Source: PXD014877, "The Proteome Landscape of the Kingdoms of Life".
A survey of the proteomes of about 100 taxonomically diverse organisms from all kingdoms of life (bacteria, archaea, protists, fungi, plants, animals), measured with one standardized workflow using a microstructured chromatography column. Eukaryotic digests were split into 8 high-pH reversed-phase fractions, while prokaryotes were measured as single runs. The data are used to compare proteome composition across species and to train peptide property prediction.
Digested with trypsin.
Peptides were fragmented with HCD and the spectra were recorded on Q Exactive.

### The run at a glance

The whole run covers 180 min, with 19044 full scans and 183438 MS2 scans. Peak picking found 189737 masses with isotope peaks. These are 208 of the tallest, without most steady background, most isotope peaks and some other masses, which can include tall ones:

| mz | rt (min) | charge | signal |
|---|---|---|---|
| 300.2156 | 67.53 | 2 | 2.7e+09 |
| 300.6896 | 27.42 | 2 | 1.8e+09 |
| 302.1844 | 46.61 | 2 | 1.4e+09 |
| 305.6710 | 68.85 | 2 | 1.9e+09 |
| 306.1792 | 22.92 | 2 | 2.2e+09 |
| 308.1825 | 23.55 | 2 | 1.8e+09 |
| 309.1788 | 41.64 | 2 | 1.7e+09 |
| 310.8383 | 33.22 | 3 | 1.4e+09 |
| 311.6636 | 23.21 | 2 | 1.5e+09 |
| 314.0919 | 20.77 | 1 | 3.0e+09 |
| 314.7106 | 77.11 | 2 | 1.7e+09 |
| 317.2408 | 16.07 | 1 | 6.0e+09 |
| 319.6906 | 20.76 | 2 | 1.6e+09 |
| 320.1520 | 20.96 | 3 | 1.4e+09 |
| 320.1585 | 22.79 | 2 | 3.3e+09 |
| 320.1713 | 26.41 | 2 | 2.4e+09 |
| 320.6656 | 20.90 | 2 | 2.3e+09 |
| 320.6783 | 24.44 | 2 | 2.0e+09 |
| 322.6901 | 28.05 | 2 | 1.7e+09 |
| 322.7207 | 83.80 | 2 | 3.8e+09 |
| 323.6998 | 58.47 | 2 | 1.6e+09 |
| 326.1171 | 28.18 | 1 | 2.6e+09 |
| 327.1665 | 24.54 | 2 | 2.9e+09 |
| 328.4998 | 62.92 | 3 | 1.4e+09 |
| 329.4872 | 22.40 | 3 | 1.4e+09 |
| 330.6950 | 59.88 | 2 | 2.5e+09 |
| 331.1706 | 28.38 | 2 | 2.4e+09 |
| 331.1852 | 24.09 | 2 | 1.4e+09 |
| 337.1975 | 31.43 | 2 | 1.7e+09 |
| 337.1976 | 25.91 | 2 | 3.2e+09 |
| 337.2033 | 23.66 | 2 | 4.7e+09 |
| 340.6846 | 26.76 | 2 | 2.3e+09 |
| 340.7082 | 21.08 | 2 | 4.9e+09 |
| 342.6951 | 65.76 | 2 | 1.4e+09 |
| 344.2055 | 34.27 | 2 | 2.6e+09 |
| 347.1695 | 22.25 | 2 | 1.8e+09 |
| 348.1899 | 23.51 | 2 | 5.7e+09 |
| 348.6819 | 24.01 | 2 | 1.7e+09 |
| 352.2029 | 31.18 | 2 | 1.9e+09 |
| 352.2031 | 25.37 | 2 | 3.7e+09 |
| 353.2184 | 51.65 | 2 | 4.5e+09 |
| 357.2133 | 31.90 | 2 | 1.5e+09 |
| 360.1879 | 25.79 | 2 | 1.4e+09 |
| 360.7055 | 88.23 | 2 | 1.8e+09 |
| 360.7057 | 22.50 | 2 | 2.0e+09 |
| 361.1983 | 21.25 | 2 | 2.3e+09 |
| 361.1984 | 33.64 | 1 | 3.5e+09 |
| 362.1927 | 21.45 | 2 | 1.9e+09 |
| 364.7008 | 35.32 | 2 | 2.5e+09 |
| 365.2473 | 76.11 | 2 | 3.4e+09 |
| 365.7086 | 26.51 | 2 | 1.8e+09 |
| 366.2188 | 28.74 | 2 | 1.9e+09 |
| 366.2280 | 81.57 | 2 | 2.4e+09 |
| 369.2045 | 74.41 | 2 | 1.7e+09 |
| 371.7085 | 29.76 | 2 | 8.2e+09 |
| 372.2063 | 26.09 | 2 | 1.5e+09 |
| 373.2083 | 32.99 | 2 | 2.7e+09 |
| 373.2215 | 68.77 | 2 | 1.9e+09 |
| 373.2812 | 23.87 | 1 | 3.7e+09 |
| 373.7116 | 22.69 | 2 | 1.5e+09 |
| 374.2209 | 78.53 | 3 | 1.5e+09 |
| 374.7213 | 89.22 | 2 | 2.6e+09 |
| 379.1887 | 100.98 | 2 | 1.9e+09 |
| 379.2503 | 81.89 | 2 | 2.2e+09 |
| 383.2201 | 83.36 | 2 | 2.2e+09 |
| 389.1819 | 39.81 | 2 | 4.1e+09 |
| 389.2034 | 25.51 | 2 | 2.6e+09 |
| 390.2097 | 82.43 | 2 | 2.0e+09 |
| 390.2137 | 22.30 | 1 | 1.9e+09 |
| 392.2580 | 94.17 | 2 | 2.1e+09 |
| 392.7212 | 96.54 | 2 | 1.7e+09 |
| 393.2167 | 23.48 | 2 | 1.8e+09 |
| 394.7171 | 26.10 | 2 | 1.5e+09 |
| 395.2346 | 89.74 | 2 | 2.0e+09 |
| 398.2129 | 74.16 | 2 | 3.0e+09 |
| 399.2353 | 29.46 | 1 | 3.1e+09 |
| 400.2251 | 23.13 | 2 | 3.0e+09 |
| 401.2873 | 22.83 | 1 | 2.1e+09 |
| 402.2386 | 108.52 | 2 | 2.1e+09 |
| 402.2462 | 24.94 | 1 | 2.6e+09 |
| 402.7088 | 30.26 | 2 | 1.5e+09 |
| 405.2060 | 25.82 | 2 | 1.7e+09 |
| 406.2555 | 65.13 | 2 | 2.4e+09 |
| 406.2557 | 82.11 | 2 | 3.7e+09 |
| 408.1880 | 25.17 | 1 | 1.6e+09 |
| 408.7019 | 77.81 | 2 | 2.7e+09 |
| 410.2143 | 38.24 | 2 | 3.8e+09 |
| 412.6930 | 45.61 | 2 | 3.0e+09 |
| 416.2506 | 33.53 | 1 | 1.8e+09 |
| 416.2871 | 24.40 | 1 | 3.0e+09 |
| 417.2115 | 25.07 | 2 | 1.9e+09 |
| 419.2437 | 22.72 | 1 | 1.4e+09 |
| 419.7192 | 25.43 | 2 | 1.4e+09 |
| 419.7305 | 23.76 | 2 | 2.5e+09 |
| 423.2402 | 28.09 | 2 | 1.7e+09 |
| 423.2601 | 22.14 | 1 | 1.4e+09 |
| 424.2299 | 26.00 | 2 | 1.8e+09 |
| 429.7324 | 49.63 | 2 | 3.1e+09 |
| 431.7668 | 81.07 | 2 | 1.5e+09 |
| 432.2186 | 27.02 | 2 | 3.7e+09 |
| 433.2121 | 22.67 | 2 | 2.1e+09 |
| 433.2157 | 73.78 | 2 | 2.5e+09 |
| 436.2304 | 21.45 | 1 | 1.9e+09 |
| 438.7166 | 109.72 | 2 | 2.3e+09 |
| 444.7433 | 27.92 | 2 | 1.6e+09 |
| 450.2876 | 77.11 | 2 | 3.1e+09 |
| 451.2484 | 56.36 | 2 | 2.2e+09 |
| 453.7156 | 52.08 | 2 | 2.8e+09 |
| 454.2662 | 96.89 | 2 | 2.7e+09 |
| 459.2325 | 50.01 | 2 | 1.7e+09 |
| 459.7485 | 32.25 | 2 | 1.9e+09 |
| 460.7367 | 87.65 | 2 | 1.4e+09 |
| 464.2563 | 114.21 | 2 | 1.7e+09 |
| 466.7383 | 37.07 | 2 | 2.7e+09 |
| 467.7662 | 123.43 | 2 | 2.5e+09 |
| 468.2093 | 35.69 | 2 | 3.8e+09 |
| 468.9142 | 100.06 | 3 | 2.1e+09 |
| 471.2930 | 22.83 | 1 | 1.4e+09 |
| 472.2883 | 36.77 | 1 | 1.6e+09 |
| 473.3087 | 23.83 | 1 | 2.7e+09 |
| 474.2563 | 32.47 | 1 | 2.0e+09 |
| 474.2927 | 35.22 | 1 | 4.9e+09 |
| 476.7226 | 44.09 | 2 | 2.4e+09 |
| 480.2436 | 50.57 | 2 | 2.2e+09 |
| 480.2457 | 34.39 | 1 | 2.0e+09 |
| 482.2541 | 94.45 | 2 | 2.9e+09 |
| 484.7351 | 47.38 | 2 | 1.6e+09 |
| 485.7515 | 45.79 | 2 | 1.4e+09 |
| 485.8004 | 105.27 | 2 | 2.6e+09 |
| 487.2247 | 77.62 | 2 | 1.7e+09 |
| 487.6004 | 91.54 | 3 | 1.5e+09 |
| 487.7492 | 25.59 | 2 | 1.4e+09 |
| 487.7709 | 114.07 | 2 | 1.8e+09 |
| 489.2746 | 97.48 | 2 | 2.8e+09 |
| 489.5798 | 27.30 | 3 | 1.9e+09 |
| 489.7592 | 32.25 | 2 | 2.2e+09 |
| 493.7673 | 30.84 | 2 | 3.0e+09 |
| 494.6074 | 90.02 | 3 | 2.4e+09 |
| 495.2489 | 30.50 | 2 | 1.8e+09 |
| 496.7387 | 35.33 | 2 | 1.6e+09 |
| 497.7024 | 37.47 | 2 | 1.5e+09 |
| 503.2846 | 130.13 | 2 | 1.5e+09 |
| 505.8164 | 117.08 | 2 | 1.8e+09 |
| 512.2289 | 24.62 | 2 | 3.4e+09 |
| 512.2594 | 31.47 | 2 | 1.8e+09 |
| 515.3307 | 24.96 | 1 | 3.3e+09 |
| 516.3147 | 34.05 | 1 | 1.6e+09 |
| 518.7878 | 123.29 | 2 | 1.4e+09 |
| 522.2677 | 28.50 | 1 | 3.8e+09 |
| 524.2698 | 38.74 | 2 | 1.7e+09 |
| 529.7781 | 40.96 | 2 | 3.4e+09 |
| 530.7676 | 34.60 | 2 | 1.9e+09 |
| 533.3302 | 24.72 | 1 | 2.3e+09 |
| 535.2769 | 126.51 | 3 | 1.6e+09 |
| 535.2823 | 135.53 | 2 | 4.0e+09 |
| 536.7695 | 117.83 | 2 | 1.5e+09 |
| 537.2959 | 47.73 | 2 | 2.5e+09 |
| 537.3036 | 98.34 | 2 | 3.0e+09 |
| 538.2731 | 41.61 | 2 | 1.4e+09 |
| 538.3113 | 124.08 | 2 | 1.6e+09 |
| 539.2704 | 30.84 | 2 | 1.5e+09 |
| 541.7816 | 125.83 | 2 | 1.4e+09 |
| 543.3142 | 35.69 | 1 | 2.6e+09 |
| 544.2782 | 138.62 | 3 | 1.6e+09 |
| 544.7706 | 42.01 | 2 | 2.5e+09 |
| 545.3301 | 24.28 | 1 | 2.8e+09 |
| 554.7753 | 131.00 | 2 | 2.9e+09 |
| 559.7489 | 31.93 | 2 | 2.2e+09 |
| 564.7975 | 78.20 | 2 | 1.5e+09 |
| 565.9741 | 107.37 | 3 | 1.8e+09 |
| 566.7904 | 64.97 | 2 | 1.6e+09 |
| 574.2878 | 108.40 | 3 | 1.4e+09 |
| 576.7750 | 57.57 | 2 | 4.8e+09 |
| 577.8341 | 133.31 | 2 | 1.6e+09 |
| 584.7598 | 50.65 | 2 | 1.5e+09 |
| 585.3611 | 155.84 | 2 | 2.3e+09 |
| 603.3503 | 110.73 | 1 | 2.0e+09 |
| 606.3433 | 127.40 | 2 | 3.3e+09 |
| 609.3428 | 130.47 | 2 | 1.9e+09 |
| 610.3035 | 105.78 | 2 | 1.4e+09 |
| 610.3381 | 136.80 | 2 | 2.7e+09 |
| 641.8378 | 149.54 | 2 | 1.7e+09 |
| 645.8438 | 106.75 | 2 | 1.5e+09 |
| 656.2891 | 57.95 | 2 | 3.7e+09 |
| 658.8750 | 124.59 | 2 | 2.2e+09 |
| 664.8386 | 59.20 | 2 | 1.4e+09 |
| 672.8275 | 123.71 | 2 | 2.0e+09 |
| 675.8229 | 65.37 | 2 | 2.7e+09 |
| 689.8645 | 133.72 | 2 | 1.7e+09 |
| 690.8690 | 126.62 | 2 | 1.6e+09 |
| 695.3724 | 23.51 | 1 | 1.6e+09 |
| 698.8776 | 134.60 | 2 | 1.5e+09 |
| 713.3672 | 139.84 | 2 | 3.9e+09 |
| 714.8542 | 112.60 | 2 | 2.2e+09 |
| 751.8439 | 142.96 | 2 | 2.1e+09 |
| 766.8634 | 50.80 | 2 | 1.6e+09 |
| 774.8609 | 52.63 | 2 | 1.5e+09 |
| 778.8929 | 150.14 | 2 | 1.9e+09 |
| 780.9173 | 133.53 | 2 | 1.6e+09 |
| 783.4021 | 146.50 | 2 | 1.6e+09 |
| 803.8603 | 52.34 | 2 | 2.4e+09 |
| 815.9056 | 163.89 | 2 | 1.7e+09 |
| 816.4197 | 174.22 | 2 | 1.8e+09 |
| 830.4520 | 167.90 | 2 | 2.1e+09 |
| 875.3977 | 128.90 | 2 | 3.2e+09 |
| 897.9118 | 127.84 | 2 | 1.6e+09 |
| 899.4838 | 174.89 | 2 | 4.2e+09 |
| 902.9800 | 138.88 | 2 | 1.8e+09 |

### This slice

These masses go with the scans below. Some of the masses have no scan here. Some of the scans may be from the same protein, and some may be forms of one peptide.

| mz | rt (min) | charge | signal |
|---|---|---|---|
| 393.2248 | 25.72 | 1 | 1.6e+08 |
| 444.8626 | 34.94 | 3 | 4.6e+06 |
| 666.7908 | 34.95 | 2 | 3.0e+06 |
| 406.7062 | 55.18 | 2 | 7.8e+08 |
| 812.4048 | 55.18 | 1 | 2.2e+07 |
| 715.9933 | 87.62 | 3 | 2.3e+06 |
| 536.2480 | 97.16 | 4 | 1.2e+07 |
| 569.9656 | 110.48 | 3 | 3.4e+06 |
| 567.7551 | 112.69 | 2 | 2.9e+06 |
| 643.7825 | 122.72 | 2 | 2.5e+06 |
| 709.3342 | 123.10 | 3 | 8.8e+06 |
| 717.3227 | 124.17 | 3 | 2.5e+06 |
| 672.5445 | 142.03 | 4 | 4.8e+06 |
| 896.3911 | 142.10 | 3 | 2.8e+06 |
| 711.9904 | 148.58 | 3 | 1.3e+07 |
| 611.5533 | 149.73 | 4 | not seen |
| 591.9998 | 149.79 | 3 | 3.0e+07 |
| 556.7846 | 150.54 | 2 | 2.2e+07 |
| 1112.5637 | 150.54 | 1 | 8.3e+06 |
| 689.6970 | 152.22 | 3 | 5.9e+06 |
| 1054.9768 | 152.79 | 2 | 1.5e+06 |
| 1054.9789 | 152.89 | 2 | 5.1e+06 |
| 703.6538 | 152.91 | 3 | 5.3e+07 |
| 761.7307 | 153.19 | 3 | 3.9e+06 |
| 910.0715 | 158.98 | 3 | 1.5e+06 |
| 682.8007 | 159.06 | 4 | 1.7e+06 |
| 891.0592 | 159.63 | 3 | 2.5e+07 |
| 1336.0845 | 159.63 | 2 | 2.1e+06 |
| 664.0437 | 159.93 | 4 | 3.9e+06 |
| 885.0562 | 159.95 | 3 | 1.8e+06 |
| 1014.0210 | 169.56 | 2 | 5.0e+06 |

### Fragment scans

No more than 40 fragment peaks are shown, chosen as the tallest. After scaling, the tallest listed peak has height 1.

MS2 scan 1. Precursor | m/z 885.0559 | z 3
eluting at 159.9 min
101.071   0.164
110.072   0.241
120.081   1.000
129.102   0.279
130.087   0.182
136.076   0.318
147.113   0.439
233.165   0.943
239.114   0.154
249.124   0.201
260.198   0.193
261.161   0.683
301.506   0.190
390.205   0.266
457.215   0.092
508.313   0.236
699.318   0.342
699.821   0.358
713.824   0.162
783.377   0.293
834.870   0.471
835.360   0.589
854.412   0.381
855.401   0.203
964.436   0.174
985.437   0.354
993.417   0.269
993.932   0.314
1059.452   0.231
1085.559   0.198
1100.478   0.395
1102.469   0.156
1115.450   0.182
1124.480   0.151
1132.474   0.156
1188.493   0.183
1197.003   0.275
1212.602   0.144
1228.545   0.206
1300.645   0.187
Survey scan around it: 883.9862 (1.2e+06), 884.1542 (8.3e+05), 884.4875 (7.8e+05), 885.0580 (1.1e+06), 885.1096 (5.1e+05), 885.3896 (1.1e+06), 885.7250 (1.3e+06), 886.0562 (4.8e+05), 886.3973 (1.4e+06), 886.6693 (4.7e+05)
Assignment: LFEFMHETHD[Dehydrated]GVQDMAC[Carbamidomethyl]DTFIK
Confidence: tentative
Competing matches: LFEFMHET[Dehydrated]HDGVQDMAC[Carbamidomethyl]DTFIK [speculative]; LFEFMHE[Dehydrated]THDGVQDMAC[Carbamidomethyl]DTFIK [speculative]
Localization is not certain.
Source protein: Exportin-1 (XPO1, A0A1D5P8H7) (or a close relative)
Fragment ions, assuming the first: y1 147.113, y2 260.198, y4 508.313, y6 783.377, y7 854.412, y8 985.437, y9 1100.478, y10 1228.545, y17²⁺ 993.417, y19²⁺ 1132.474, y20²⁺ 1197.003, b2 261.161, b3 390.205, b14²⁺ 834.870, y1-H2O 129.102, y1-NH3 130.087, b19-NH3²⁺ 1115.450, b20-H2O²⁺ 1188.493, a2 233.165, int(TH) 239.114, int(TF) 249.124, immonium Q 101.071, immonium H 110.072, immonium F 120.081

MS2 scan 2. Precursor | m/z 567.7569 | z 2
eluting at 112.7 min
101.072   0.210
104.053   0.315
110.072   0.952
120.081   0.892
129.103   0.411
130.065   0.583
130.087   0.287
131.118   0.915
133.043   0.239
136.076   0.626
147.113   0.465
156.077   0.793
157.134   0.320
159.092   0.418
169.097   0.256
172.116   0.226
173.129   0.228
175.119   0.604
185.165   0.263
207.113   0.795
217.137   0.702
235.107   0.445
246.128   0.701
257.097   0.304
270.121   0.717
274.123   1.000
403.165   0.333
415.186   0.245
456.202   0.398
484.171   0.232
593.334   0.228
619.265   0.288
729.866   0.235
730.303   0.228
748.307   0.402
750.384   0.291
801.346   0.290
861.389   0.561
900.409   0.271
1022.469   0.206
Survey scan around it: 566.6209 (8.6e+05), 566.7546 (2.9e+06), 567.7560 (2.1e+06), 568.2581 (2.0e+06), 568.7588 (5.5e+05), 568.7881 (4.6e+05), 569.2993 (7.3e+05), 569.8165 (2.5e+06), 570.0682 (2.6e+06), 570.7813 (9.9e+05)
Assignment: IC[Carbamidomethyl]LEYWNH
Confidence: firm
Source protein: Exportin-1 (XPO1, A0A1D5P8H7)
Fragment ions: y1 156.077, y2 270.121, y3 456.202, y4 619.265, y5 748.307, y6 861.389, b2 274.123, y5-H2O 730.303, a2 246.128, int(C[Carbamidomethyl]LE) 403.165, immonium H 110.072, immonium C(cam) 133.043, immonium Y 136.076, immonium W 159.092

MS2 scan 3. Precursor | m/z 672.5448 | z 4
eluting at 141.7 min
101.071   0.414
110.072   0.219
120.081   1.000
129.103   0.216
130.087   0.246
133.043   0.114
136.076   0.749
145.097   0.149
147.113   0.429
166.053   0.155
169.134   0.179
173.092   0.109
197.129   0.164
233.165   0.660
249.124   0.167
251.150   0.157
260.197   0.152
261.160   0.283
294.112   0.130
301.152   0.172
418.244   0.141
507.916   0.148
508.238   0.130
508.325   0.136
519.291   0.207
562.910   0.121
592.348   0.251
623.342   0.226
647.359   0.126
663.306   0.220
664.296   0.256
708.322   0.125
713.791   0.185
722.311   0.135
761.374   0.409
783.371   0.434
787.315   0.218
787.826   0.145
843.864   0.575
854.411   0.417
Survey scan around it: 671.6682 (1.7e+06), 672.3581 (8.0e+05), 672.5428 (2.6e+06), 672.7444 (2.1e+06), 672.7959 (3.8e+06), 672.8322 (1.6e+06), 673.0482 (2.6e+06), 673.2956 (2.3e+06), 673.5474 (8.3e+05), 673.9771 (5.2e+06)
Assignment: LFEFMHETHDGVQDM[Oxidation]AC[Carbamidomethyl]DTFIK
Confidence: good
Source protein: Exportin-1 (XPO1, A0A1D5P8H7) (or a close relative)
Fragment ions: y1 147.113, y2 260.197, y5 623.342, y6 783.371, y7 854.411, b2 261.160, b14²⁺ 843.864, b14³⁺ 562.910, y1-H2O 129.103, y1-NH3 130.087, a2 233.165, int(TF) 249.124, immonium Q 101.071, immonium H 110.072, immonium F 120.081, immonium C(cam) 133.043

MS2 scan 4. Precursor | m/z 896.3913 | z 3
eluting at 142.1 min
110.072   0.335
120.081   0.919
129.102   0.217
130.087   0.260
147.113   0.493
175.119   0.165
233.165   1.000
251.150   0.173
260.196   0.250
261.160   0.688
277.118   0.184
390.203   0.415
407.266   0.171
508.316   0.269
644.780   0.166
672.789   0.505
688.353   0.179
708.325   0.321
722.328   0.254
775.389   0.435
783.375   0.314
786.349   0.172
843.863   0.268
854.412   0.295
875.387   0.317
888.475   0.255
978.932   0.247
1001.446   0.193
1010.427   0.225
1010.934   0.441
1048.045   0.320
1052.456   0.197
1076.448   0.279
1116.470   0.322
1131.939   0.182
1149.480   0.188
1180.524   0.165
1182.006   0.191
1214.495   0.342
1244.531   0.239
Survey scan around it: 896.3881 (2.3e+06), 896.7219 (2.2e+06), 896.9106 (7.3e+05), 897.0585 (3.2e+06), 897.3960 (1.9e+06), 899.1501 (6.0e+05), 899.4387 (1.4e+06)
Same neutral mass as scan 3, at another charge and at about the same time. Shared peaks include that scan's b2, b14²⁺, y1, y2, y6 and y7.
Assignment: LFEFMHETHDGVQDM[Oxidation]AC[Carbamidomethyl]DTFIK
Confidence: firm
Source protein: Exportin-1 (XPO1, A0A1D5P8H7) (or a close relative)
Fragment ions: y1 147.113, y2 260.196, y3 407.266, y4 508.316, y6 783.375, y7 854.412, y8 1001.446, y9 1116.470, y10 1244.531, y17²⁺ 1010.427, y19²⁺ 1149.480, b2 261.160, b3 390.203, b11²⁺ 672.789, b12²⁺ 722.328, b13²⁺ 786.349, b14²⁺ 843.863, b20²⁺ 1214.495, y1-H2O 129.102, y1-NH3 130.087, b19-H2O²⁺ 1131.939, a2 233.165, int(FE) 277.118, immonium H 110.072, immonium F 120.081, y17²⁺ 13C 1010.934

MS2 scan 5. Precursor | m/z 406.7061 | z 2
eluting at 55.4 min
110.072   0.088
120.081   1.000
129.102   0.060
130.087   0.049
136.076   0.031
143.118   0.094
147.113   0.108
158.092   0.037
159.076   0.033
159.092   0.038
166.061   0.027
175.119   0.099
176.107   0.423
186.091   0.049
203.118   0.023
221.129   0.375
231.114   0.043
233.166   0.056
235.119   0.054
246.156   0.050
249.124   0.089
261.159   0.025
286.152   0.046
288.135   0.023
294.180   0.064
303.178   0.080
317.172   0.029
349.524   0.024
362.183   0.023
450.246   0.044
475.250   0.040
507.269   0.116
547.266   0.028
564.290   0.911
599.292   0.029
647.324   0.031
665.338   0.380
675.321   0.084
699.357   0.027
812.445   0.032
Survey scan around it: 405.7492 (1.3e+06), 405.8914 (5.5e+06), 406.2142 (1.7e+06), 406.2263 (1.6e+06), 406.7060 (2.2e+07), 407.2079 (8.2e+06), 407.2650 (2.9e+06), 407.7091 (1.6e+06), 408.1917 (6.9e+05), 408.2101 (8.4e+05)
Assignment: FTGGFGAR
Confidence: firm
Source protein: RNA helicase (DDX3X, A0A8V0XGV3)
Fragment ions: y1 175.119, y2 246.156, y3 303.178, y4 450.246, y5 507.269, y6 564.290, y7 665.338, b2 249.124, y1-NH3 158.092, y3-NH3 286.152, y6-NH3 547.266, y7-H2O 647.324, b2-H2O 231.114, b3-H2O 288.135, a2 221.129, int(TG) 159.076, immonium F 120.081

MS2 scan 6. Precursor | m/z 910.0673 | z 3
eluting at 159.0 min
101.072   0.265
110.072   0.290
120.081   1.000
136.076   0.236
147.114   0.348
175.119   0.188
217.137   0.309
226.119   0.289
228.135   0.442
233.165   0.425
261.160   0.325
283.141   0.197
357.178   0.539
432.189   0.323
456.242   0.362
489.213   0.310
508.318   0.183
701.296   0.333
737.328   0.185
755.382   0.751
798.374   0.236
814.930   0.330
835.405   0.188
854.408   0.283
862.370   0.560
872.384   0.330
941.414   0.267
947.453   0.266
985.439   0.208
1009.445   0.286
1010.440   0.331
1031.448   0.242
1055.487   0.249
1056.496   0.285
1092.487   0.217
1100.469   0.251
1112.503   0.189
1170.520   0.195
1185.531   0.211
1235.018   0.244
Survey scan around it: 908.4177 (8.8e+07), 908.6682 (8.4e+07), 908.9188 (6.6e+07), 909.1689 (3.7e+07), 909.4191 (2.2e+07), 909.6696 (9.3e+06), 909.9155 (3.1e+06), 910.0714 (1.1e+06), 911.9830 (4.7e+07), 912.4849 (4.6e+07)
Assignment: LFEFMH[Carbamidomethyl]ETHDGVQDMAC[Carbamidomethyl]DTFIK
Confidence: speculative
Competing matches: LFE[Carbamidomethyl]FMHETHDGVQDMAC[Carbamidomethyl]DTFIK [speculative]; LFEFMHE[Carbamidomethyl]THDGVQDMAC[Carbamidomethyl]DTFIK [speculative]
Localization is not certain.
Source protein: Exportin-1 (XPO1, A0A1D5P8H7) (or a close relative), if the peptide is right
Fragment ions, assuming the first: y1 147.114, y4 508.318, y7 854.408, y8 985.439, y9 1100.469, b2 261.160, b8 1092.487, b11²⁺ 701.296, b14²⁺ 872.384, b20²⁺ 1235.018, a2 233.165, immonium Q 101.072, immonium H 110.072, immonium F 120.081

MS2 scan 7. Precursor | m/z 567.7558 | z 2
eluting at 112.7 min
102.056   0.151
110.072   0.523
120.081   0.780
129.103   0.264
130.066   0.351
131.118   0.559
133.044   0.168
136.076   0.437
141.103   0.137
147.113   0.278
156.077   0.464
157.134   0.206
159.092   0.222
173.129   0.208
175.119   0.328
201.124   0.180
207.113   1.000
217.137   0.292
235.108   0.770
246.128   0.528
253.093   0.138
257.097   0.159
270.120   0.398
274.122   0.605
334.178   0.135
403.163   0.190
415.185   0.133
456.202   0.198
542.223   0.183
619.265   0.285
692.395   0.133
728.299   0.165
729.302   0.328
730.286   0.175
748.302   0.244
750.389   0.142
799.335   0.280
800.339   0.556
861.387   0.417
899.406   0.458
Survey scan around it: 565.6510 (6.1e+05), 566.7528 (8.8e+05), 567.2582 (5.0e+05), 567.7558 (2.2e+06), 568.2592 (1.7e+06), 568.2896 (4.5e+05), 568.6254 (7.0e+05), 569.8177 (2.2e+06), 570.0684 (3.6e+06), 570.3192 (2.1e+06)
The same precursor as scan 2 and at about the same time. Recurring here: scan 2's b2, y1, y2, y3, y4, y5 and y6.
Assignment: IC[Carbamidomethyl]LEYWNH
Confidence: firm
Source protein: Exportin-1 (XPO1, A0A1D5P8H7)
Fragment ions: y1 156.077, y2 270.120, y3 456.202, y4 619.265, y5 748.302, y6 861.387, b2 274.122, y2-NH3 253.093, y5-H2O 730.286, a2 246.128, int(C[Carbamidomethyl]LE) 403.163, immonium E 102.056, immonium H 110.072, immonium C(cam) 133.044, immonium Y 136.076, immonium W 159.092

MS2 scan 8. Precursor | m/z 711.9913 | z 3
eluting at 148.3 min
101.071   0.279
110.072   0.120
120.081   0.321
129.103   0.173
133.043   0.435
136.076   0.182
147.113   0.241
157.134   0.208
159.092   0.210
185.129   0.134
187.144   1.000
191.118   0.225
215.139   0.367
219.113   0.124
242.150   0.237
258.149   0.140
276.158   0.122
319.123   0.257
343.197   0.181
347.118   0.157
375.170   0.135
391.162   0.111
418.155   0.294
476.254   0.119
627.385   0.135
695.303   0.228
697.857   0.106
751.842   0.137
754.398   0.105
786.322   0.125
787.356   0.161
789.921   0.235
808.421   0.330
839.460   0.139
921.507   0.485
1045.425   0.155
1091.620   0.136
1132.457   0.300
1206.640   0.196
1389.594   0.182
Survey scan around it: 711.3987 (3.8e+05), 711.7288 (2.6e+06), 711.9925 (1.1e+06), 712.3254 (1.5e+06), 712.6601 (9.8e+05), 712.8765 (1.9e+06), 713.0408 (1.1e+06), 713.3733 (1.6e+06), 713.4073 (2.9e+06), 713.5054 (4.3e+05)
Assignment: TLC[Carbamidomethyl]WAIGSISGAMHEEDEK
Confidence: firm
Source protein: Exportin-1 (XPO1, A0A1D5P8H7)
Fragment ions: y1 147.113, y2 276.158, y6 786.322, y9 1045.425, y10 1132.457, y13 1389.594, y13²⁺ 695.303, y14²⁺ 751.842, y15²⁺ 787.356, b2 215.139, b3 375.170, y1-H2O 129.103, y2-H2O 258.149, a2 187.144, int(AI-CO) 157.134, int(AI) 185.129, int(AIG) 242.150, int(C[Carbamidomethyl]W-CO) 319.123, int(C[Carbamidomethyl]W) 347.118, int(C[Carbamidomethyl]WA) 418.155, immonium H 110.072, immonium C(cam) 133.043, immonium W 159.092

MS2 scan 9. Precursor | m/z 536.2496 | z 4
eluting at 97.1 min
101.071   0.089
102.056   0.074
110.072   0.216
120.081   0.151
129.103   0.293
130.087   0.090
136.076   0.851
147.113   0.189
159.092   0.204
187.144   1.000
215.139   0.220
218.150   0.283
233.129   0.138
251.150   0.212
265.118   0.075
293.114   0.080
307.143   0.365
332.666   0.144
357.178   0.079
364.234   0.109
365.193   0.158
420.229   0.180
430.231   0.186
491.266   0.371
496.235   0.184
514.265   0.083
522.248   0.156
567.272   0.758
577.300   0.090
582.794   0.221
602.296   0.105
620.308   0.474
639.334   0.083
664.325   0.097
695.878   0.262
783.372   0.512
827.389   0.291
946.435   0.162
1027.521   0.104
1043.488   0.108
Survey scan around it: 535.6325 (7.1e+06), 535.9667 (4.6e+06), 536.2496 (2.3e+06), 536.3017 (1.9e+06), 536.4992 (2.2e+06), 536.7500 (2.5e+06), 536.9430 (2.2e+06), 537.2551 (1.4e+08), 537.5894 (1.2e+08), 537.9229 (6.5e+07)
Assignment: QEVPSWLENM[Oxidation]AYEQHHK
Confidence: tentative
Source protein: RNA helicase (DDX3X, A0A8V0XGV3), if the peptide is right
Fragment ions: y1 147.113, b3 357.178, y1-H2O 129.103, y1-NH3 130.087, a1 101.071, immonium E 102.056, immonium H 110.072, immonium Y 136.076, immonium W 159.092

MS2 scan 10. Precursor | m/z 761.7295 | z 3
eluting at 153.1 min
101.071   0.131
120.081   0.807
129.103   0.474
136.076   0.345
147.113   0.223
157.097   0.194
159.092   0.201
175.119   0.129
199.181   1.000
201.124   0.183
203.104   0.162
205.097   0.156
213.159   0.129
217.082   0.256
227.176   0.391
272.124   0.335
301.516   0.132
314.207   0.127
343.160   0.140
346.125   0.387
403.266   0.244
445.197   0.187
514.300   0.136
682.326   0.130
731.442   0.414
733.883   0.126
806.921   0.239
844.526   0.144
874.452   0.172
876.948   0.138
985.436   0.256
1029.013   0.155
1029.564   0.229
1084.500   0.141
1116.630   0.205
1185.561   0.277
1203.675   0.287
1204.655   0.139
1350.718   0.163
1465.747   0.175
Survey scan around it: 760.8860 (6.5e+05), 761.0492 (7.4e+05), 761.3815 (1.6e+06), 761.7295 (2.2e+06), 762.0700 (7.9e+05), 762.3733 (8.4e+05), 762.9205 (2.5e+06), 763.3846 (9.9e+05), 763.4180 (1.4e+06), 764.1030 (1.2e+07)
Assignment: LLSEEVFDFSSGQITQVK[Carbamidomethyl]AK
Confidence: tentative
Source protein: Exportin-1 (XPO1, A0A1D5P8H7), if the peptide is right
Fragment ions: y1 147.113, y3 403.266, y6 731.442, y7 844.526, y10 1116.630, y11 1203.675, y14²⁺ 806.921, y18²⁺ 1029.013, b2 227.176, b3 314.207, y1-H2O 129.103, y2-NH3 201.124, a2 199.181, int(SE) 217.082, int(SEE) 346.125, int(TQVK[Carbamidomethyl]) 514.300, immonium Q 101.071, immonium F 120.081

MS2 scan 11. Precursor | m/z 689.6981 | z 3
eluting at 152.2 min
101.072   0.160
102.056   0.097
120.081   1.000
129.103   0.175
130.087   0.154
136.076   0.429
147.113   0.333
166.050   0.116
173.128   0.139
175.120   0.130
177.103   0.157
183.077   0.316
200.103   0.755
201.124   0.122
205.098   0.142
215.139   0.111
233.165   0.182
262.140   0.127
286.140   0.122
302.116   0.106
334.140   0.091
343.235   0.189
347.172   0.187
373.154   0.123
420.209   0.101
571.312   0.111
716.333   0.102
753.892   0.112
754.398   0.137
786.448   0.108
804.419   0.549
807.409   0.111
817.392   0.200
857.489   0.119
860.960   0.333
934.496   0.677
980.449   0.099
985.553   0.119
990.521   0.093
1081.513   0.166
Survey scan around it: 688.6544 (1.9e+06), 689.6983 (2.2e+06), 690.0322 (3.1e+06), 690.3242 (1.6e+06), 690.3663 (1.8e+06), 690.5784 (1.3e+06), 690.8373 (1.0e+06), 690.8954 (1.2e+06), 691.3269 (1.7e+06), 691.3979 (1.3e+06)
Assignment: unknown

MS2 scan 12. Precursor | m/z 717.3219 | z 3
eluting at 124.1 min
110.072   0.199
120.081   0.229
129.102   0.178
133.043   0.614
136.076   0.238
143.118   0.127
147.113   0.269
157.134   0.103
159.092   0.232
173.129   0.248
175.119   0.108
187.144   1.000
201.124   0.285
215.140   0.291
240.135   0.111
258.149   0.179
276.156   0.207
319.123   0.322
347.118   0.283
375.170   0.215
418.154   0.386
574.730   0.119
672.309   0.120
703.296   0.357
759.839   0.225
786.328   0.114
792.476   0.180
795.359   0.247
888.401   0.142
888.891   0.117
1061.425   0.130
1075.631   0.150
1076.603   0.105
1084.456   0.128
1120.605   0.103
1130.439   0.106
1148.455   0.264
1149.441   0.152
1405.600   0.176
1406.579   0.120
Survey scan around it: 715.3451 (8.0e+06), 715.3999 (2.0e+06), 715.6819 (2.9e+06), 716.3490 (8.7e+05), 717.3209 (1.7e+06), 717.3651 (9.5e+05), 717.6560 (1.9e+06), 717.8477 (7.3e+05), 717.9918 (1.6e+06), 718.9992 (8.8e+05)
Relative to scan 8, the neutral mass is about 15.99 Da heavier. The peaks in common include that scan's b2, b3, y1, y2 and y6. Shifted by that mass, divided by the ion's charge: that scan's y9 to 1061.425, y10 to 1148.455, y13 to 1405.600, y13²⁺ to 703.296, y14²⁺ to 759.839.
Assignment: TLC[Carbamidomethyl]WAIGSISGAM[Oxidation]HEEDEK
Confidence: firm
Source protein: Exportin-1 (XPO1, A0A1D5P8H7)
Fragment ions: y1 147.113, y2 276.156, y6 786.328, y9 1061.425, y10 1148.455, y10²⁺ 574.730, y13 1405.600, y13²⁺ 703.296, y14²⁺ 759.839, y15²⁺ 795.359, y16²⁺ 888.401, b2 215.140, b3 375.170, y1-H2O 129.102, y2-H2O 258.149, y10-CH4SO 1084.456, y10-H2O 1130.439, a2 187.144, int(SI-CO) 173.129, int(SI) 201.124, int(C[Carbamidomethyl]W-CO) 319.123, int(C[Carbamidomethyl]W) 347.118, int(C[Carbamidomethyl]WA) 418.154, immonium H 110.072, immonium C(cam) 133.043, immonium W 159.092

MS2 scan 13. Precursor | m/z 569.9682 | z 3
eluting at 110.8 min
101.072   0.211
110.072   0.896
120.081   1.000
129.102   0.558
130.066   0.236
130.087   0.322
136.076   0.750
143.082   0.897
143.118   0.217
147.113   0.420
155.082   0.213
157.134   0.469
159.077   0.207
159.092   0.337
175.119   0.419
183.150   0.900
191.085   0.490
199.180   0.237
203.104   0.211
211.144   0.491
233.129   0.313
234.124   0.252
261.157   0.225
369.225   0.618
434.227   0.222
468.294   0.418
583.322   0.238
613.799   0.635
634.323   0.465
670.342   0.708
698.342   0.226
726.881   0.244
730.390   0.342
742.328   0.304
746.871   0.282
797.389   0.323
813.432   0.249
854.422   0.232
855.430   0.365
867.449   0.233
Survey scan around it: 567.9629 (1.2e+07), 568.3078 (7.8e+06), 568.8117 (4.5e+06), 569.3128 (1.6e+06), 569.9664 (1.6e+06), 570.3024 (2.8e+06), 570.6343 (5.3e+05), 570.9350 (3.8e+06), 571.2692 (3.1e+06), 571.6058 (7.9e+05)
Assignment: ASPLLSGSQHFDVPPR
Confidence: firm
Source protein: Exportin-1 (XPO1, A0A1D5P8H7)
Fragment ions: y1 175.119, y3 369.225, y4 468.294, y5 583.322, y6 730.390, y7 867.449, y7²⁺ 434.227, y11²⁺ 613.799, y13²⁺ 726.881, b2 159.077, b13²⁺ 670.342, immonium Q 101.072, immonium H 110.072, immonium F 120.081

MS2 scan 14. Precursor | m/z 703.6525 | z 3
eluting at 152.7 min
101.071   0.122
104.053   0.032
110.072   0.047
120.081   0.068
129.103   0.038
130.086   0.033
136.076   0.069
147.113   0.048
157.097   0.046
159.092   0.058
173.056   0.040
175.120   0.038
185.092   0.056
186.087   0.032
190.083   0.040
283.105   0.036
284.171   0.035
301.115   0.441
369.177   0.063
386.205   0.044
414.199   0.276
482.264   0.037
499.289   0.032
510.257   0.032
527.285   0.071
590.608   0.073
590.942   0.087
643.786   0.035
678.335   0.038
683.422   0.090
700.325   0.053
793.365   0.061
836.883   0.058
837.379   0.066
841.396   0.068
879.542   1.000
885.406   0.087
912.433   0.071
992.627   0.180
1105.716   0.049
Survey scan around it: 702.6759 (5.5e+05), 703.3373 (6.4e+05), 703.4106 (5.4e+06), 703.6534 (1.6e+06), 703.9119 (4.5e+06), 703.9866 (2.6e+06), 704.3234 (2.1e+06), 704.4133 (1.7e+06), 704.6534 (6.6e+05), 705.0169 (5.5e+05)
Assignment: [Gln->pyro-Glu]-QEVPSWLENMAYEQHHK
Confidence: firm
Source protein: RNA helicase (DDX3X, A0A8V0XGV3)
Fragment ions: y1 147.113, y2 284.171, y5 678.335, y6 841.396, y7 912.433, y10²⁺ 643.786, y11²⁺ 700.325, y12²⁺ 793.365, y13²⁺ 836.883, y14²⁺ 885.406, y14³⁺ 590.608, y1-H2O 129.103, y1-NH3 130.086, immonium Q 101.071, immonium M 104.053, immonium H 110.072, immonium Y 136.076, immonium W 159.092, y14³⁺ 13C 590.942, y13²⁺ 13C 837.379

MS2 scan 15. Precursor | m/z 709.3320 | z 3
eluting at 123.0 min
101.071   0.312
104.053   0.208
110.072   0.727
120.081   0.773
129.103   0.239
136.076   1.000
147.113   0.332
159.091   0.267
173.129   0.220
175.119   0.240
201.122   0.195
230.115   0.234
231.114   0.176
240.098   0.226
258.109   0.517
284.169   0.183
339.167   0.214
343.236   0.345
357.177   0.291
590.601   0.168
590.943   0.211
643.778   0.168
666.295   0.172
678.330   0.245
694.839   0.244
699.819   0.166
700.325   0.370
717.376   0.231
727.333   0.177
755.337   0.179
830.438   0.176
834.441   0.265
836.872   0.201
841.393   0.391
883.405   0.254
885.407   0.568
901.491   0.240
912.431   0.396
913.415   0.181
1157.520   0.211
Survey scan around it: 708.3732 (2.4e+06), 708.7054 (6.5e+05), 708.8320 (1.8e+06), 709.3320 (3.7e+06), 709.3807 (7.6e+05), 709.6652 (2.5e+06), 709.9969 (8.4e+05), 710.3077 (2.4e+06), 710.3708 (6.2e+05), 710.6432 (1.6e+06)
Compared with scan 14, the neutral mass is about 17.04 Da heavier. The peaks in common include scan 14's y2, y5, y6, y7, y10²⁺, y11²⁺, y13²⁺ and y14²⁺.
Assignment: QEVPSWLENMAYEQHHK
Confidence: firm
Source protein: RNA helicase (DDX3X, A0A8V0XGV3)
Fragment ions: y1 147.113, y2 284.169, y5 678.330, y6 841.393, y7 912.431, y9 1157.520, y10²⁺ 643.778, y11²⁺ 700.325, y13²⁺ 836.872, y14²⁺ 885.407, b2 258.109, b3 357.177, b6 727.333, y1-H2O 129.103, b2-H2O 240.098, b3-H2O 339.167, a1 101.071, a2 230.115, immonium M 104.053, immonium H 110.072, immonium Y 136.076, immonium W 159.091

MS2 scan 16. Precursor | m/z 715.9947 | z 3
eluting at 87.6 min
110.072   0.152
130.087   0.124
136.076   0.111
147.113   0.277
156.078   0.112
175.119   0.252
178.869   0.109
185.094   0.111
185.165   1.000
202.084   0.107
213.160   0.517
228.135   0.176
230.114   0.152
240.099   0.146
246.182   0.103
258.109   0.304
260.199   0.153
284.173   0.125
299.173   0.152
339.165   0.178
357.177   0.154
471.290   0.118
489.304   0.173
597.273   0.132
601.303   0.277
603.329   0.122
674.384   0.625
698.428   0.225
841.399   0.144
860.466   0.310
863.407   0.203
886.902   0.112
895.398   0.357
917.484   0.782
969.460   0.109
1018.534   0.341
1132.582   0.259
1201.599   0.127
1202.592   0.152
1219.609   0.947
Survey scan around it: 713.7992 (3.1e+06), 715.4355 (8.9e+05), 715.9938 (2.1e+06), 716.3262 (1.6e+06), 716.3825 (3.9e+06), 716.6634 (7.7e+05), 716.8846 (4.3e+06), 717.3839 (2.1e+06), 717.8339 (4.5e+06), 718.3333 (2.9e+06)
Assignment: QEVPSW[Trp->Kynurenin]LENM[Oxidation]AYEQHHK
Confidence: speculative
Source protein: RNA helicase (DDX3X, A0A8V0XGV3), if the peptide is right
Fragment ions: y1 147.113, y2 284.173, y6 841.399, y14²⁺ 895.398, y14³⁺ 597.273, b2 258.109, b3 357.177, y1-NH3 130.087, y14-CH4SO²⁺ 863.407, b2-H2O 240.099, b3-H2O 339.165, a2 230.114, immonium H 110.072, immonium Y 136.076

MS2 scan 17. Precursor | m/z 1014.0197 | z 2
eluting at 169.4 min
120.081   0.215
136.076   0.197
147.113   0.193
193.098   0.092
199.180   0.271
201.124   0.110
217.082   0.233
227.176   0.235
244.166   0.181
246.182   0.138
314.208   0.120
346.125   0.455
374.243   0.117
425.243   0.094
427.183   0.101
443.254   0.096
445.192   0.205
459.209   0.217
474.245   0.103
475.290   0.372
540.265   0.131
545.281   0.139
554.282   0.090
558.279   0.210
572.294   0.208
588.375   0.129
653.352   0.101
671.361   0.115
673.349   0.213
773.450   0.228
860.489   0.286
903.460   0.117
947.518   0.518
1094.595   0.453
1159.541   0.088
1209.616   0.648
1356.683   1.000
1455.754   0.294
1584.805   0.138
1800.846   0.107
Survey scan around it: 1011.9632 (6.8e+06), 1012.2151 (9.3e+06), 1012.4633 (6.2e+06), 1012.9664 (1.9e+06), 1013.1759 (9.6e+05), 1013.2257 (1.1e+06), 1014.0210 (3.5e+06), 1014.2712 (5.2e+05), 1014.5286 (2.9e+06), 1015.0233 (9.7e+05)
Assignment: LLSEEVFDFSSGQITQVK
Confidence: firm
Source protein: Exportin-1 (XPO1, A0A1D5P8H7)
Fragment ions: y1 147.113, y2 246.182, y3 374.243, y4 475.290, y5 588.375, y7 773.450, y8 860.489, y9 947.518, y10 1094.595, y11 1209.616, y12 1356.683, y13 1455.754, y14 1584.805, b2 227.176, b3 314.208, b4 443.254, b5 572.294, b6 671.361, b4-H2O 425.243, b5-H2O 554.282, b6-H2O 653.352, a2 199.180, int(LS) 201.124, int(SE) 217.082, int(SEE) 346.125, int(SEEV) 445.192, int(LSEE) 459.209, immonium F 120.081

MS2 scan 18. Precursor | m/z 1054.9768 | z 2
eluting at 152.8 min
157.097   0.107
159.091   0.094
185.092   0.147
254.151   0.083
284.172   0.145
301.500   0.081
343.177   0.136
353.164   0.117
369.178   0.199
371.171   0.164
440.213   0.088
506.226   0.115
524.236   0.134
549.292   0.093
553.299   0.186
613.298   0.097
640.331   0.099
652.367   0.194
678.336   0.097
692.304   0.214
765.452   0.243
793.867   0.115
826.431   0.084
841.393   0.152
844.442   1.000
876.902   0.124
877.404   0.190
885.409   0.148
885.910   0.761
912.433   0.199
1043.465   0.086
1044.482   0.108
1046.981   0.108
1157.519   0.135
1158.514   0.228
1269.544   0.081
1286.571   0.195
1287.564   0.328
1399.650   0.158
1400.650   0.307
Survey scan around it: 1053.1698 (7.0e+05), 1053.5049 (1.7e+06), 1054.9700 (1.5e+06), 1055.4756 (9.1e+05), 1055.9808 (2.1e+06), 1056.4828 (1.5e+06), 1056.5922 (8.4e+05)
The same neutral mass as scan 14, at another charge and at about the same time. The peaks in common include that scan's y2, y5, y6, y7 and y14²⁺.
Assignment: [Gln->pyro-Glu]-QEVPSWLENMAYEQHHK
Confidence: firm
Source protein: RNA helicase (DDX3X, A0A8V0XGV3)
Fragment ions: y2 284.172, y4 549.292, y5 678.336, y6 841.393, y7 912.433, y8 1043.465, y9 1157.519, y10 1286.571, y11 1399.650, y14²⁺ 885.409, b5 524.236, y10-NH3 1269.544, y14-NH3²⁺ 876.902, b5-H2O 506.226, b6-H2O 692.304, int(PSW-H2O) 353.164, int(PSW) 371.171, int(PSWLE) 613.298, immonium W 159.091, y14-NH3²⁺ 13C 877.404

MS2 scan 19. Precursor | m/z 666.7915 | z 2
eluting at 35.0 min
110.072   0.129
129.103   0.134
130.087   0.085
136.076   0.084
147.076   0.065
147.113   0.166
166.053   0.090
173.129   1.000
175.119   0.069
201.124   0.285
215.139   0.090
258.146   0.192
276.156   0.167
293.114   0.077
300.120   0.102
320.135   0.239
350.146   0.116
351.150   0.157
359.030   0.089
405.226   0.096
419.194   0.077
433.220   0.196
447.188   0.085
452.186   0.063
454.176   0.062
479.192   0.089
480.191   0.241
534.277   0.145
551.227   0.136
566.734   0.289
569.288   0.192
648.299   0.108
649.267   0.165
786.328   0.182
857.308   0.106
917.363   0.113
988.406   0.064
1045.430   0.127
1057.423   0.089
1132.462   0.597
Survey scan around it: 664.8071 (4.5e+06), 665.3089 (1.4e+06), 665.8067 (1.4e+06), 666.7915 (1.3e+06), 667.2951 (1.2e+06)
Relative to scan 8, the neutral mass is about 801.38 Da lighter. The peaks in common include that scan's y1, y2, y6, y9 and y10.
Assignment: SISGAMHEEDEK
Confidence: firm
Source protein: Exportin-1 (XPO1, A0A1D5P8H7)
Fragment ions: y1 147.113, y2 276.156, y5 649.267, y6 786.328, y7 917.363, y8 988.406, y9 1045.430, y10 1132.462, y10²⁺ 566.734, b2 201.124, b10 1057.423, y1-H2O 129.103, y1-NH3 130.087, y2-H2O 258.146, a2 173.129, immonium H 110.072

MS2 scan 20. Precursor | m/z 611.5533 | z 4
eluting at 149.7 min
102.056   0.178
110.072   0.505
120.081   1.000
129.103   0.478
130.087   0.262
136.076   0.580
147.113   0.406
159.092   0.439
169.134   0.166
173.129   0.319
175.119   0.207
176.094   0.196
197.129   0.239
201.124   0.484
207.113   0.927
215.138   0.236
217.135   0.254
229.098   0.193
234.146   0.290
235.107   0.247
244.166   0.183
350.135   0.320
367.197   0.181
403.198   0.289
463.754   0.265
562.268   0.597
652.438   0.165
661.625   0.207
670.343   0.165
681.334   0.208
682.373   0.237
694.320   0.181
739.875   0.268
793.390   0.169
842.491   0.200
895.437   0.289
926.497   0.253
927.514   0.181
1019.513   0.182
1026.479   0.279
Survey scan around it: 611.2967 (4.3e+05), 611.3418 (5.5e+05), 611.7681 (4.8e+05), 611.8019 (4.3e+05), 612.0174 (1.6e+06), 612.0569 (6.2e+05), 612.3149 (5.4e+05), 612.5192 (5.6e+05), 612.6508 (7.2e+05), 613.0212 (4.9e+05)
Assignment: ESPFSTSASPLLSGSQHFDVPPR
Confidence: tentative
Source protein: Exportin-1 (XPO1, A0A1D5P8H7), if the peptide is right
Fragment ions: y1 175.119, y12²⁺ 670.343, a1 102.056, immonium H 110.072, immonium F 120.081

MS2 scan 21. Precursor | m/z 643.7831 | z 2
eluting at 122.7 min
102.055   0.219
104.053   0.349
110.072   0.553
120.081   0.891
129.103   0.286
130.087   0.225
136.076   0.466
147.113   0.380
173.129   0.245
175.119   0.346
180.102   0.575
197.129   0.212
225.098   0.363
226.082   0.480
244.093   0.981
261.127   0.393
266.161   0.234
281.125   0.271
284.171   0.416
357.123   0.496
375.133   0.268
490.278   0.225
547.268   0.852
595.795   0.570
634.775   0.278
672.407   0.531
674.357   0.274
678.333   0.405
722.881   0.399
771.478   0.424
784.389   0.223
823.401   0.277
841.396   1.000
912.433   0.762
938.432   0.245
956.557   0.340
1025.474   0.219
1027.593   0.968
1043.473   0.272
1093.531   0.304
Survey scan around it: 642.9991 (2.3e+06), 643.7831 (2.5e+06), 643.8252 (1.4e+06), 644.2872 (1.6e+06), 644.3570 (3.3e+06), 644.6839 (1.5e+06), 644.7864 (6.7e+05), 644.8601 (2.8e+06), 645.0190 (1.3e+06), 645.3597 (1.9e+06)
Against scan 15, the neutral mass is about 839.42 Da lighter. The peaks in common include scan 15's y1, y2, y5, y6 and y7.
Assignment: ENMAYEQHHK
Confidence: firm
Source protein: RNA helicase (DDX3X, A0A8V0XGV3)
Fragment ions: y1 147.113, y2 284.171, y5 678.333, y6 841.396, y7 912.433, y8 1043.473, b2 244.093, b3 375.133, y1-H2O 129.103, y1-NH3 130.087, y2-H2O 266.161, b2-H2O 226.082, b3-H2O 357.123, a1 102.055, parent-H2O²⁺ 634.775, immonium M 104.053, immonium H 110.072, immonium Y 136.076

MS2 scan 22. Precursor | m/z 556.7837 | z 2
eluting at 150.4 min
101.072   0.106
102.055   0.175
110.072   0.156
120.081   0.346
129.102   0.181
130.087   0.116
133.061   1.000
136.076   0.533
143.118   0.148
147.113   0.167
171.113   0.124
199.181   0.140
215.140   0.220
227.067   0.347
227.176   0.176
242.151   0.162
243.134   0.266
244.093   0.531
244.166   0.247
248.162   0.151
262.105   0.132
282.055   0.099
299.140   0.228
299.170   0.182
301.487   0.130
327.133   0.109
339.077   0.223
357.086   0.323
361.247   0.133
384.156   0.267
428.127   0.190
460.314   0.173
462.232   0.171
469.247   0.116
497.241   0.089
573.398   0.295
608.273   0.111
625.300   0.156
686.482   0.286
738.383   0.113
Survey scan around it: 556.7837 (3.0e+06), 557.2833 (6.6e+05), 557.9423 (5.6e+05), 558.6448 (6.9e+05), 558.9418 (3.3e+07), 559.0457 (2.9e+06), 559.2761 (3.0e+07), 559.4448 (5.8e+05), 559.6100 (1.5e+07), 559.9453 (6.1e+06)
Assignment: YYGLQILEN
Confidence: firm
Source protein: Exportin-1 (XPO1, A0A1D5P8H7)
Fragment ions: y1 133.061, y2 262.105, b2 327.133, b3 384.156, b4 497.241, b5 625.300, b6 738.383, y2-H2O 244.093, b5-NH3 608.273, a2 299.140, a4 469.247, int(GLQ) 299.170, immonium Q 101.072, immonium E 102.055, immonium Y 136.076

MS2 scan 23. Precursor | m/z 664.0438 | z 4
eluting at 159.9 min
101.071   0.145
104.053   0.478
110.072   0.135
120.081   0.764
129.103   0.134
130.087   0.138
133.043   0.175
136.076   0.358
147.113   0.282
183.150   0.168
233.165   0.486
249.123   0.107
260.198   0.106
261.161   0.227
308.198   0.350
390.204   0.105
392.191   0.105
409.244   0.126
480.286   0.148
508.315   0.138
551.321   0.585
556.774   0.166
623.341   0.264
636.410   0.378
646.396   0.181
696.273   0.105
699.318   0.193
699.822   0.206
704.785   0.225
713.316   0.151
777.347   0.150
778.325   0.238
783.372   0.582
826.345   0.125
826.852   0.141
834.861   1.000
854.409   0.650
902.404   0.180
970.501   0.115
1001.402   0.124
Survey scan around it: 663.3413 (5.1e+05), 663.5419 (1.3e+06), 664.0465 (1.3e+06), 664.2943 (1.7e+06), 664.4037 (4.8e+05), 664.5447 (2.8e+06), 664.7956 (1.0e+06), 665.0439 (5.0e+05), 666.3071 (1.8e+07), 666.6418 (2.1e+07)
Assignment: LFEFMHETHD[Dehydrated]GVQDMAC[Carbamidomethyl]DTFIK
Confidence: tentative
Competing matches: LFEFMHET[Dehydrated]HDGVQDMAC[Carbamidomethyl]DTFIK [speculative]; LFEFMHE[Dehydrated]THDGVQDMAC[Carbamidomethyl]DTFIK [speculative]
Localization is not certain.
Source protein: Exportin-1 (XPO1, A0A1D5P8H7) (or a close relative)
Fragment ions, assuming the first: y1 147.113, y2 260.198, y4 508.315, y5 623.341, y6 783.372, y6²⁺ 392.191, y7 854.409, b2 261.161, b3 390.204, b12²⁺ 713.316, b13²⁺ 777.347, b14²⁺ 834.861, y1-H2O 129.103, y1-NH3 130.087, b14-NH3²⁺ 826.345, a2 233.165, int(TF) 249.123, immonium Q 101.071, immonium M 104.053, immonium H 110.072, immonium F 120.081, immonium C(cam) 133.043, b14-NH3²⁺ 13C 826.852

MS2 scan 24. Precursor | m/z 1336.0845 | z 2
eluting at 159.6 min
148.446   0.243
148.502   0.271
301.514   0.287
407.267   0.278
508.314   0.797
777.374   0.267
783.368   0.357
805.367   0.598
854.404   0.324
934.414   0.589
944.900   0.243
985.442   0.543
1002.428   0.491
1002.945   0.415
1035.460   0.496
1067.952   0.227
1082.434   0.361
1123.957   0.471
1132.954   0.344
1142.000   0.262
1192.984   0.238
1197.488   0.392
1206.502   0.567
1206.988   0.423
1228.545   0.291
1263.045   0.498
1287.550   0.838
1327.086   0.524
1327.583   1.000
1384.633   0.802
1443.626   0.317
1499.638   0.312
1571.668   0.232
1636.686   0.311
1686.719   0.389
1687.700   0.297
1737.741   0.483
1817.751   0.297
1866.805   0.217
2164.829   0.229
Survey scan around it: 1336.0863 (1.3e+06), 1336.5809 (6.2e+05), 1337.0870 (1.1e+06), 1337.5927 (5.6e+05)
Compared with scan 4, this peptide measures about 16.00 Da lighter. The peaks in common include scan 4's y3, y4, y6 and y7. Shifted by that mass, divided by the ion's charge: scan 4's b20²⁺ to 1206.502, y8 to 985.442, y10 to 1228.545, y17²⁺ to 1002.428.
Assignment: LFEFMHETHDGVQDMAC[Carbamidomethyl]DTFIK
Confidence: firm
Source protein: Exportin-1 (XPO1, A0A1D5P8H7) (or a close relative)
Fragment ions: y3 407.267, y4 508.314, y6 783.368, y7 854.404, y8 985.442, y10 1228.545, y11 1327.583, y12 1384.633, y13 1499.638, y14 1636.686, y15 1737.741, y16 1866.805, y17²⁺ 1002.428, y18²⁺ 1067.952, b6 805.367, b7 934.414, b8 1035.460, b10 1287.550, b12 1443.626, b13 1571.668, b14 1686.719, b15 1817.751, b16²⁺ 944.900, b18²⁺ 1082.434, b19²⁺ 1132.954, b20²⁺ 1206.502, b21²⁺ 1263.045, b19-H2O²⁺ 1123.957, b20-H2O²⁺ 1197.488, a6 777.374, parent-H2O²⁺ 1327.086

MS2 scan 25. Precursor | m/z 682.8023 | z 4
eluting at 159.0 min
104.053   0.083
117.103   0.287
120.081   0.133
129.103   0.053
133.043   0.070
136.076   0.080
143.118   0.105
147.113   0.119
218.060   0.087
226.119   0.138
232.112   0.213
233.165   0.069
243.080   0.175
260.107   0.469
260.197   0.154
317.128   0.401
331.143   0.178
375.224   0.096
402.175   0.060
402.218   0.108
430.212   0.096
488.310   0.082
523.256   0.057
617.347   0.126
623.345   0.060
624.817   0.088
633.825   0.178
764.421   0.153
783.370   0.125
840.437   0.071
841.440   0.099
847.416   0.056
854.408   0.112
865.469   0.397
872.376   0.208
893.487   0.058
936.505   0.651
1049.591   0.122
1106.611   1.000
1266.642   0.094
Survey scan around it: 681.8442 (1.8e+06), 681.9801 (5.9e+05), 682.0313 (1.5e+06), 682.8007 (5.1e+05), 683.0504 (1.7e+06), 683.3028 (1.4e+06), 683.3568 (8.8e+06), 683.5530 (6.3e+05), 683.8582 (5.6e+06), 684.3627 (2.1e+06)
Assignment: [Carbamidomethyl]-LFEFMHETHDGVQDMAC[Carbamidomethyl]DTFIK
Confidence: speculative
Competing matches: LFEFMH[Carbamidomethyl]ETHDGVQDMAC[Carbamidomethyl]DTFIK [speculative]; LFEFMHETH[Carbamidomethyl]DGVQDMAC[Carbamidomethyl]DTFIK [speculative]
Localization is not certain.
Source protein: Exportin-1 (XPO1, A0A1D5P8H7) (or a close relative), if the peptide is right
Fragment ions, assuming the first: y1 147.113, y2 260.197, y5 623.345, y6 783.370, y7 854.408, b14²⁺ 872.376, y1-H2O 129.103, a1 143.118, immonium M 104.053, immonium F 120.081, immonium C(cam) 133.043

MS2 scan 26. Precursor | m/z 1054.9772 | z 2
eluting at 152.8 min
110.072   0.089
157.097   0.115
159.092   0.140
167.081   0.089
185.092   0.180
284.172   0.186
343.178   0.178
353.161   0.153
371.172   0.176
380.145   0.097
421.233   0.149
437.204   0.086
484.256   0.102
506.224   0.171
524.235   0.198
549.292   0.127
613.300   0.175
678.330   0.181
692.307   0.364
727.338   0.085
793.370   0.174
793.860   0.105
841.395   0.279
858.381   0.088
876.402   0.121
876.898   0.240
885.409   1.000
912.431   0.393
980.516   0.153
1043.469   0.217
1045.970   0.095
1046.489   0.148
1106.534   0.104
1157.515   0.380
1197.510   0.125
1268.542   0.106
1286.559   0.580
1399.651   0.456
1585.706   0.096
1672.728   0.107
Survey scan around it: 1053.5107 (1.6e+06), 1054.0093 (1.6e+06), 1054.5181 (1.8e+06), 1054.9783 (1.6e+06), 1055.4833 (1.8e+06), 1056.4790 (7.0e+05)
Same precursor as scan 18 and at about the same time. The peaks in common include that scan's y5, y6, y7, y8, y9, y10, y11 and y14²⁺.
Assignment: [Gln->pyro-Glu]-QEVPSWLENMAYEQHHK
Confidence: firm
Source protein: RNA helicase (DDX3X, A0A8V0XGV3)
Fragment ions: y2 284.172, y3 421.233, y4 549.292, y5 678.330, y6 841.395, y7 912.431, y8 1043.469, y9 1157.515, y10 1286.559, y11 1399.651, y12 1585.706, y12²⁺ 793.370, y13 1672.728, y14²⁺ 885.409, b4 437.204, b5 524.235, b10 1197.510, b11 1268.542, y14-H2O²⁺ 876.402, y14-NH3²⁺ 876.898, b5-H2O 506.224, b6-H2O 692.307, parent-H2O²⁺ 1045.970, int(PS-CO) 157.097, int(PS-H2O) 167.081, int(PS) 185.092, int(PSW-H2O) 353.161, int(PSW) 371.172, int(PSWL) 484.256, int(PSWLE) 613.300, int(PSWLEN) 727.338, immonium H 110.072, immonium W 159.092

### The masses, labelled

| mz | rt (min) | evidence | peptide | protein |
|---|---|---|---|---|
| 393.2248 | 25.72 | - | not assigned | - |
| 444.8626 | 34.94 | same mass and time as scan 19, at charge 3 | SISGAMHEEDEK | XPO1 |
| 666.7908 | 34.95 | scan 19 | SISGAMHEEDEK | XPO1 |
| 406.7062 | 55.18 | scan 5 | FTGGFGAR | DDX3X |
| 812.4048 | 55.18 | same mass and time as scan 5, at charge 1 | FTGGFGAR | DDX3X |
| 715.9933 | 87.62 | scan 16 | QEVPSW[Trp->Kynurenin]LENM[Oxidation]AYEQHHK (only a guess) | DDX3X, if the peptide is right |
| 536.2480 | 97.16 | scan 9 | QEVPSWLENM[Oxidation]AYEQHHK (uncertain) | DDX3X, if the peptide is right |
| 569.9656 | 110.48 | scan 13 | ASPLLSGSQHFDVPPR | XPO1 |
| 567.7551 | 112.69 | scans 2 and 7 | IC[Carbamidomethyl]LEYWNH | XPO1 |
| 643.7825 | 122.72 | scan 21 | ENMAYEQHHK | DDX3X |
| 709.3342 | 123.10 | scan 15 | QEVPSWLENMAYEQHHK | DDX3X |
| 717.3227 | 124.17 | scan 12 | TLC[Carbamidomethyl]WAIGSISGAM[Oxidation]HEEDEK | XPO1 |
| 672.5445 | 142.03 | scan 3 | LFEFMHETHDGVQDM[Oxidation]AC[Carbamidomethyl]DTFIK | XPO1 (or a close relative) |
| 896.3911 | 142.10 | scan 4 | LFEFMHETHDGVQDM[Oxidation]AC[Carbamidomethyl]DTFIK | XPO1 (or a close relative) |
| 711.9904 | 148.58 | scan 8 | TLC[Carbamidomethyl]WAIGSISGAMHEEDEK | XPO1 |
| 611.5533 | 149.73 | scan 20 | ESPFSTSASPLLSGSQHFDVPPR (uncertain) | XPO1, if the peptide is right |
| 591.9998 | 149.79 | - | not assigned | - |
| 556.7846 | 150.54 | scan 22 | YYGLQILEN | XPO1 |
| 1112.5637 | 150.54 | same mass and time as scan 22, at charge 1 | YYGLQILEN | XPO1 |
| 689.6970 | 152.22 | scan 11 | not assigned | - |
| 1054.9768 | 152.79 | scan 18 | [Gln->pyro-Glu]-QEVPSWLENMAYEQHHK | DDX3X |
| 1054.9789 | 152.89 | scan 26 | [Gln->pyro-Glu]-QEVPSWLENMAYEQHHK | DDX3X |
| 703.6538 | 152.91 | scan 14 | [Gln->pyro-Glu]-QEVPSWLENMAYEQHHK | DDX3X |
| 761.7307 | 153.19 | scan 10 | LLSEEVFDFSSGQITQVK[Carbamidomethyl]AK (only a guess) | XPO1, if the peptide is right |
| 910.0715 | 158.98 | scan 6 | LFEFMH[Carbamidomethyl]ETHDGVQDMAC[Carbamidomethyl]DTFIK (only a guess) | XPO1 (or a close relative), if the peptide is right |
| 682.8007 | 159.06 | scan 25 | [Carbamidomethyl]-LFEFMHETHDGVQDMAC[Carbamidomethyl]DTFIK (only a guess) | XPO1 (or a close relative), if the peptide is right |
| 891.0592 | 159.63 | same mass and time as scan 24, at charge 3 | LFEFMHETHDGVQDMAC[Carbamidomethyl]DTFIK | XPO1 (or a close relative) |
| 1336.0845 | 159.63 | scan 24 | LFEFMHETHDGVQDMAC[Carbamidomethyl]DTFIK | XPO1 (or a close relative) |
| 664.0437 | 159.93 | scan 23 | LFEFMHETHD[Dehydrated]GVQDMAC[Carbamidomethyl]DTFIK (site uncertain) | XPO1 (or a close relative) |
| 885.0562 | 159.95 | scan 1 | LFEFMHETHD[Dehydrated]GVQDMAC[Carbamidomethyl]DTFIK (site uncertain) | XPO1 (or a close relative) |
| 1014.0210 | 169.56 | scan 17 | LLSEEVFDFSSGQITQVK | XPO1 |

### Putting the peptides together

- Scans 1, 2, 3, 4, 7, 8, 12, 13, 17, 19, 22, 23 and 24: 7 peptides of Exportin-1 (XPO1, A0A1D5P8H7). These scans cover residues 77-85, 173-190, 368-375, 390-405, 496-514 and 569-590 of its 1071 residues. 1 of the peptides could also come from a close relative. Scans 6, 10, 20 and 25 may belong here too.
- Scans 5, 14, 15, 18, 21 and 26: 3 peptides of RNA helicase (DDX3X, A0A8V0XGV3). These scans cover residues 557-573 and 586-593 of its 652 residues. Scans 9 and 16 may belong here too.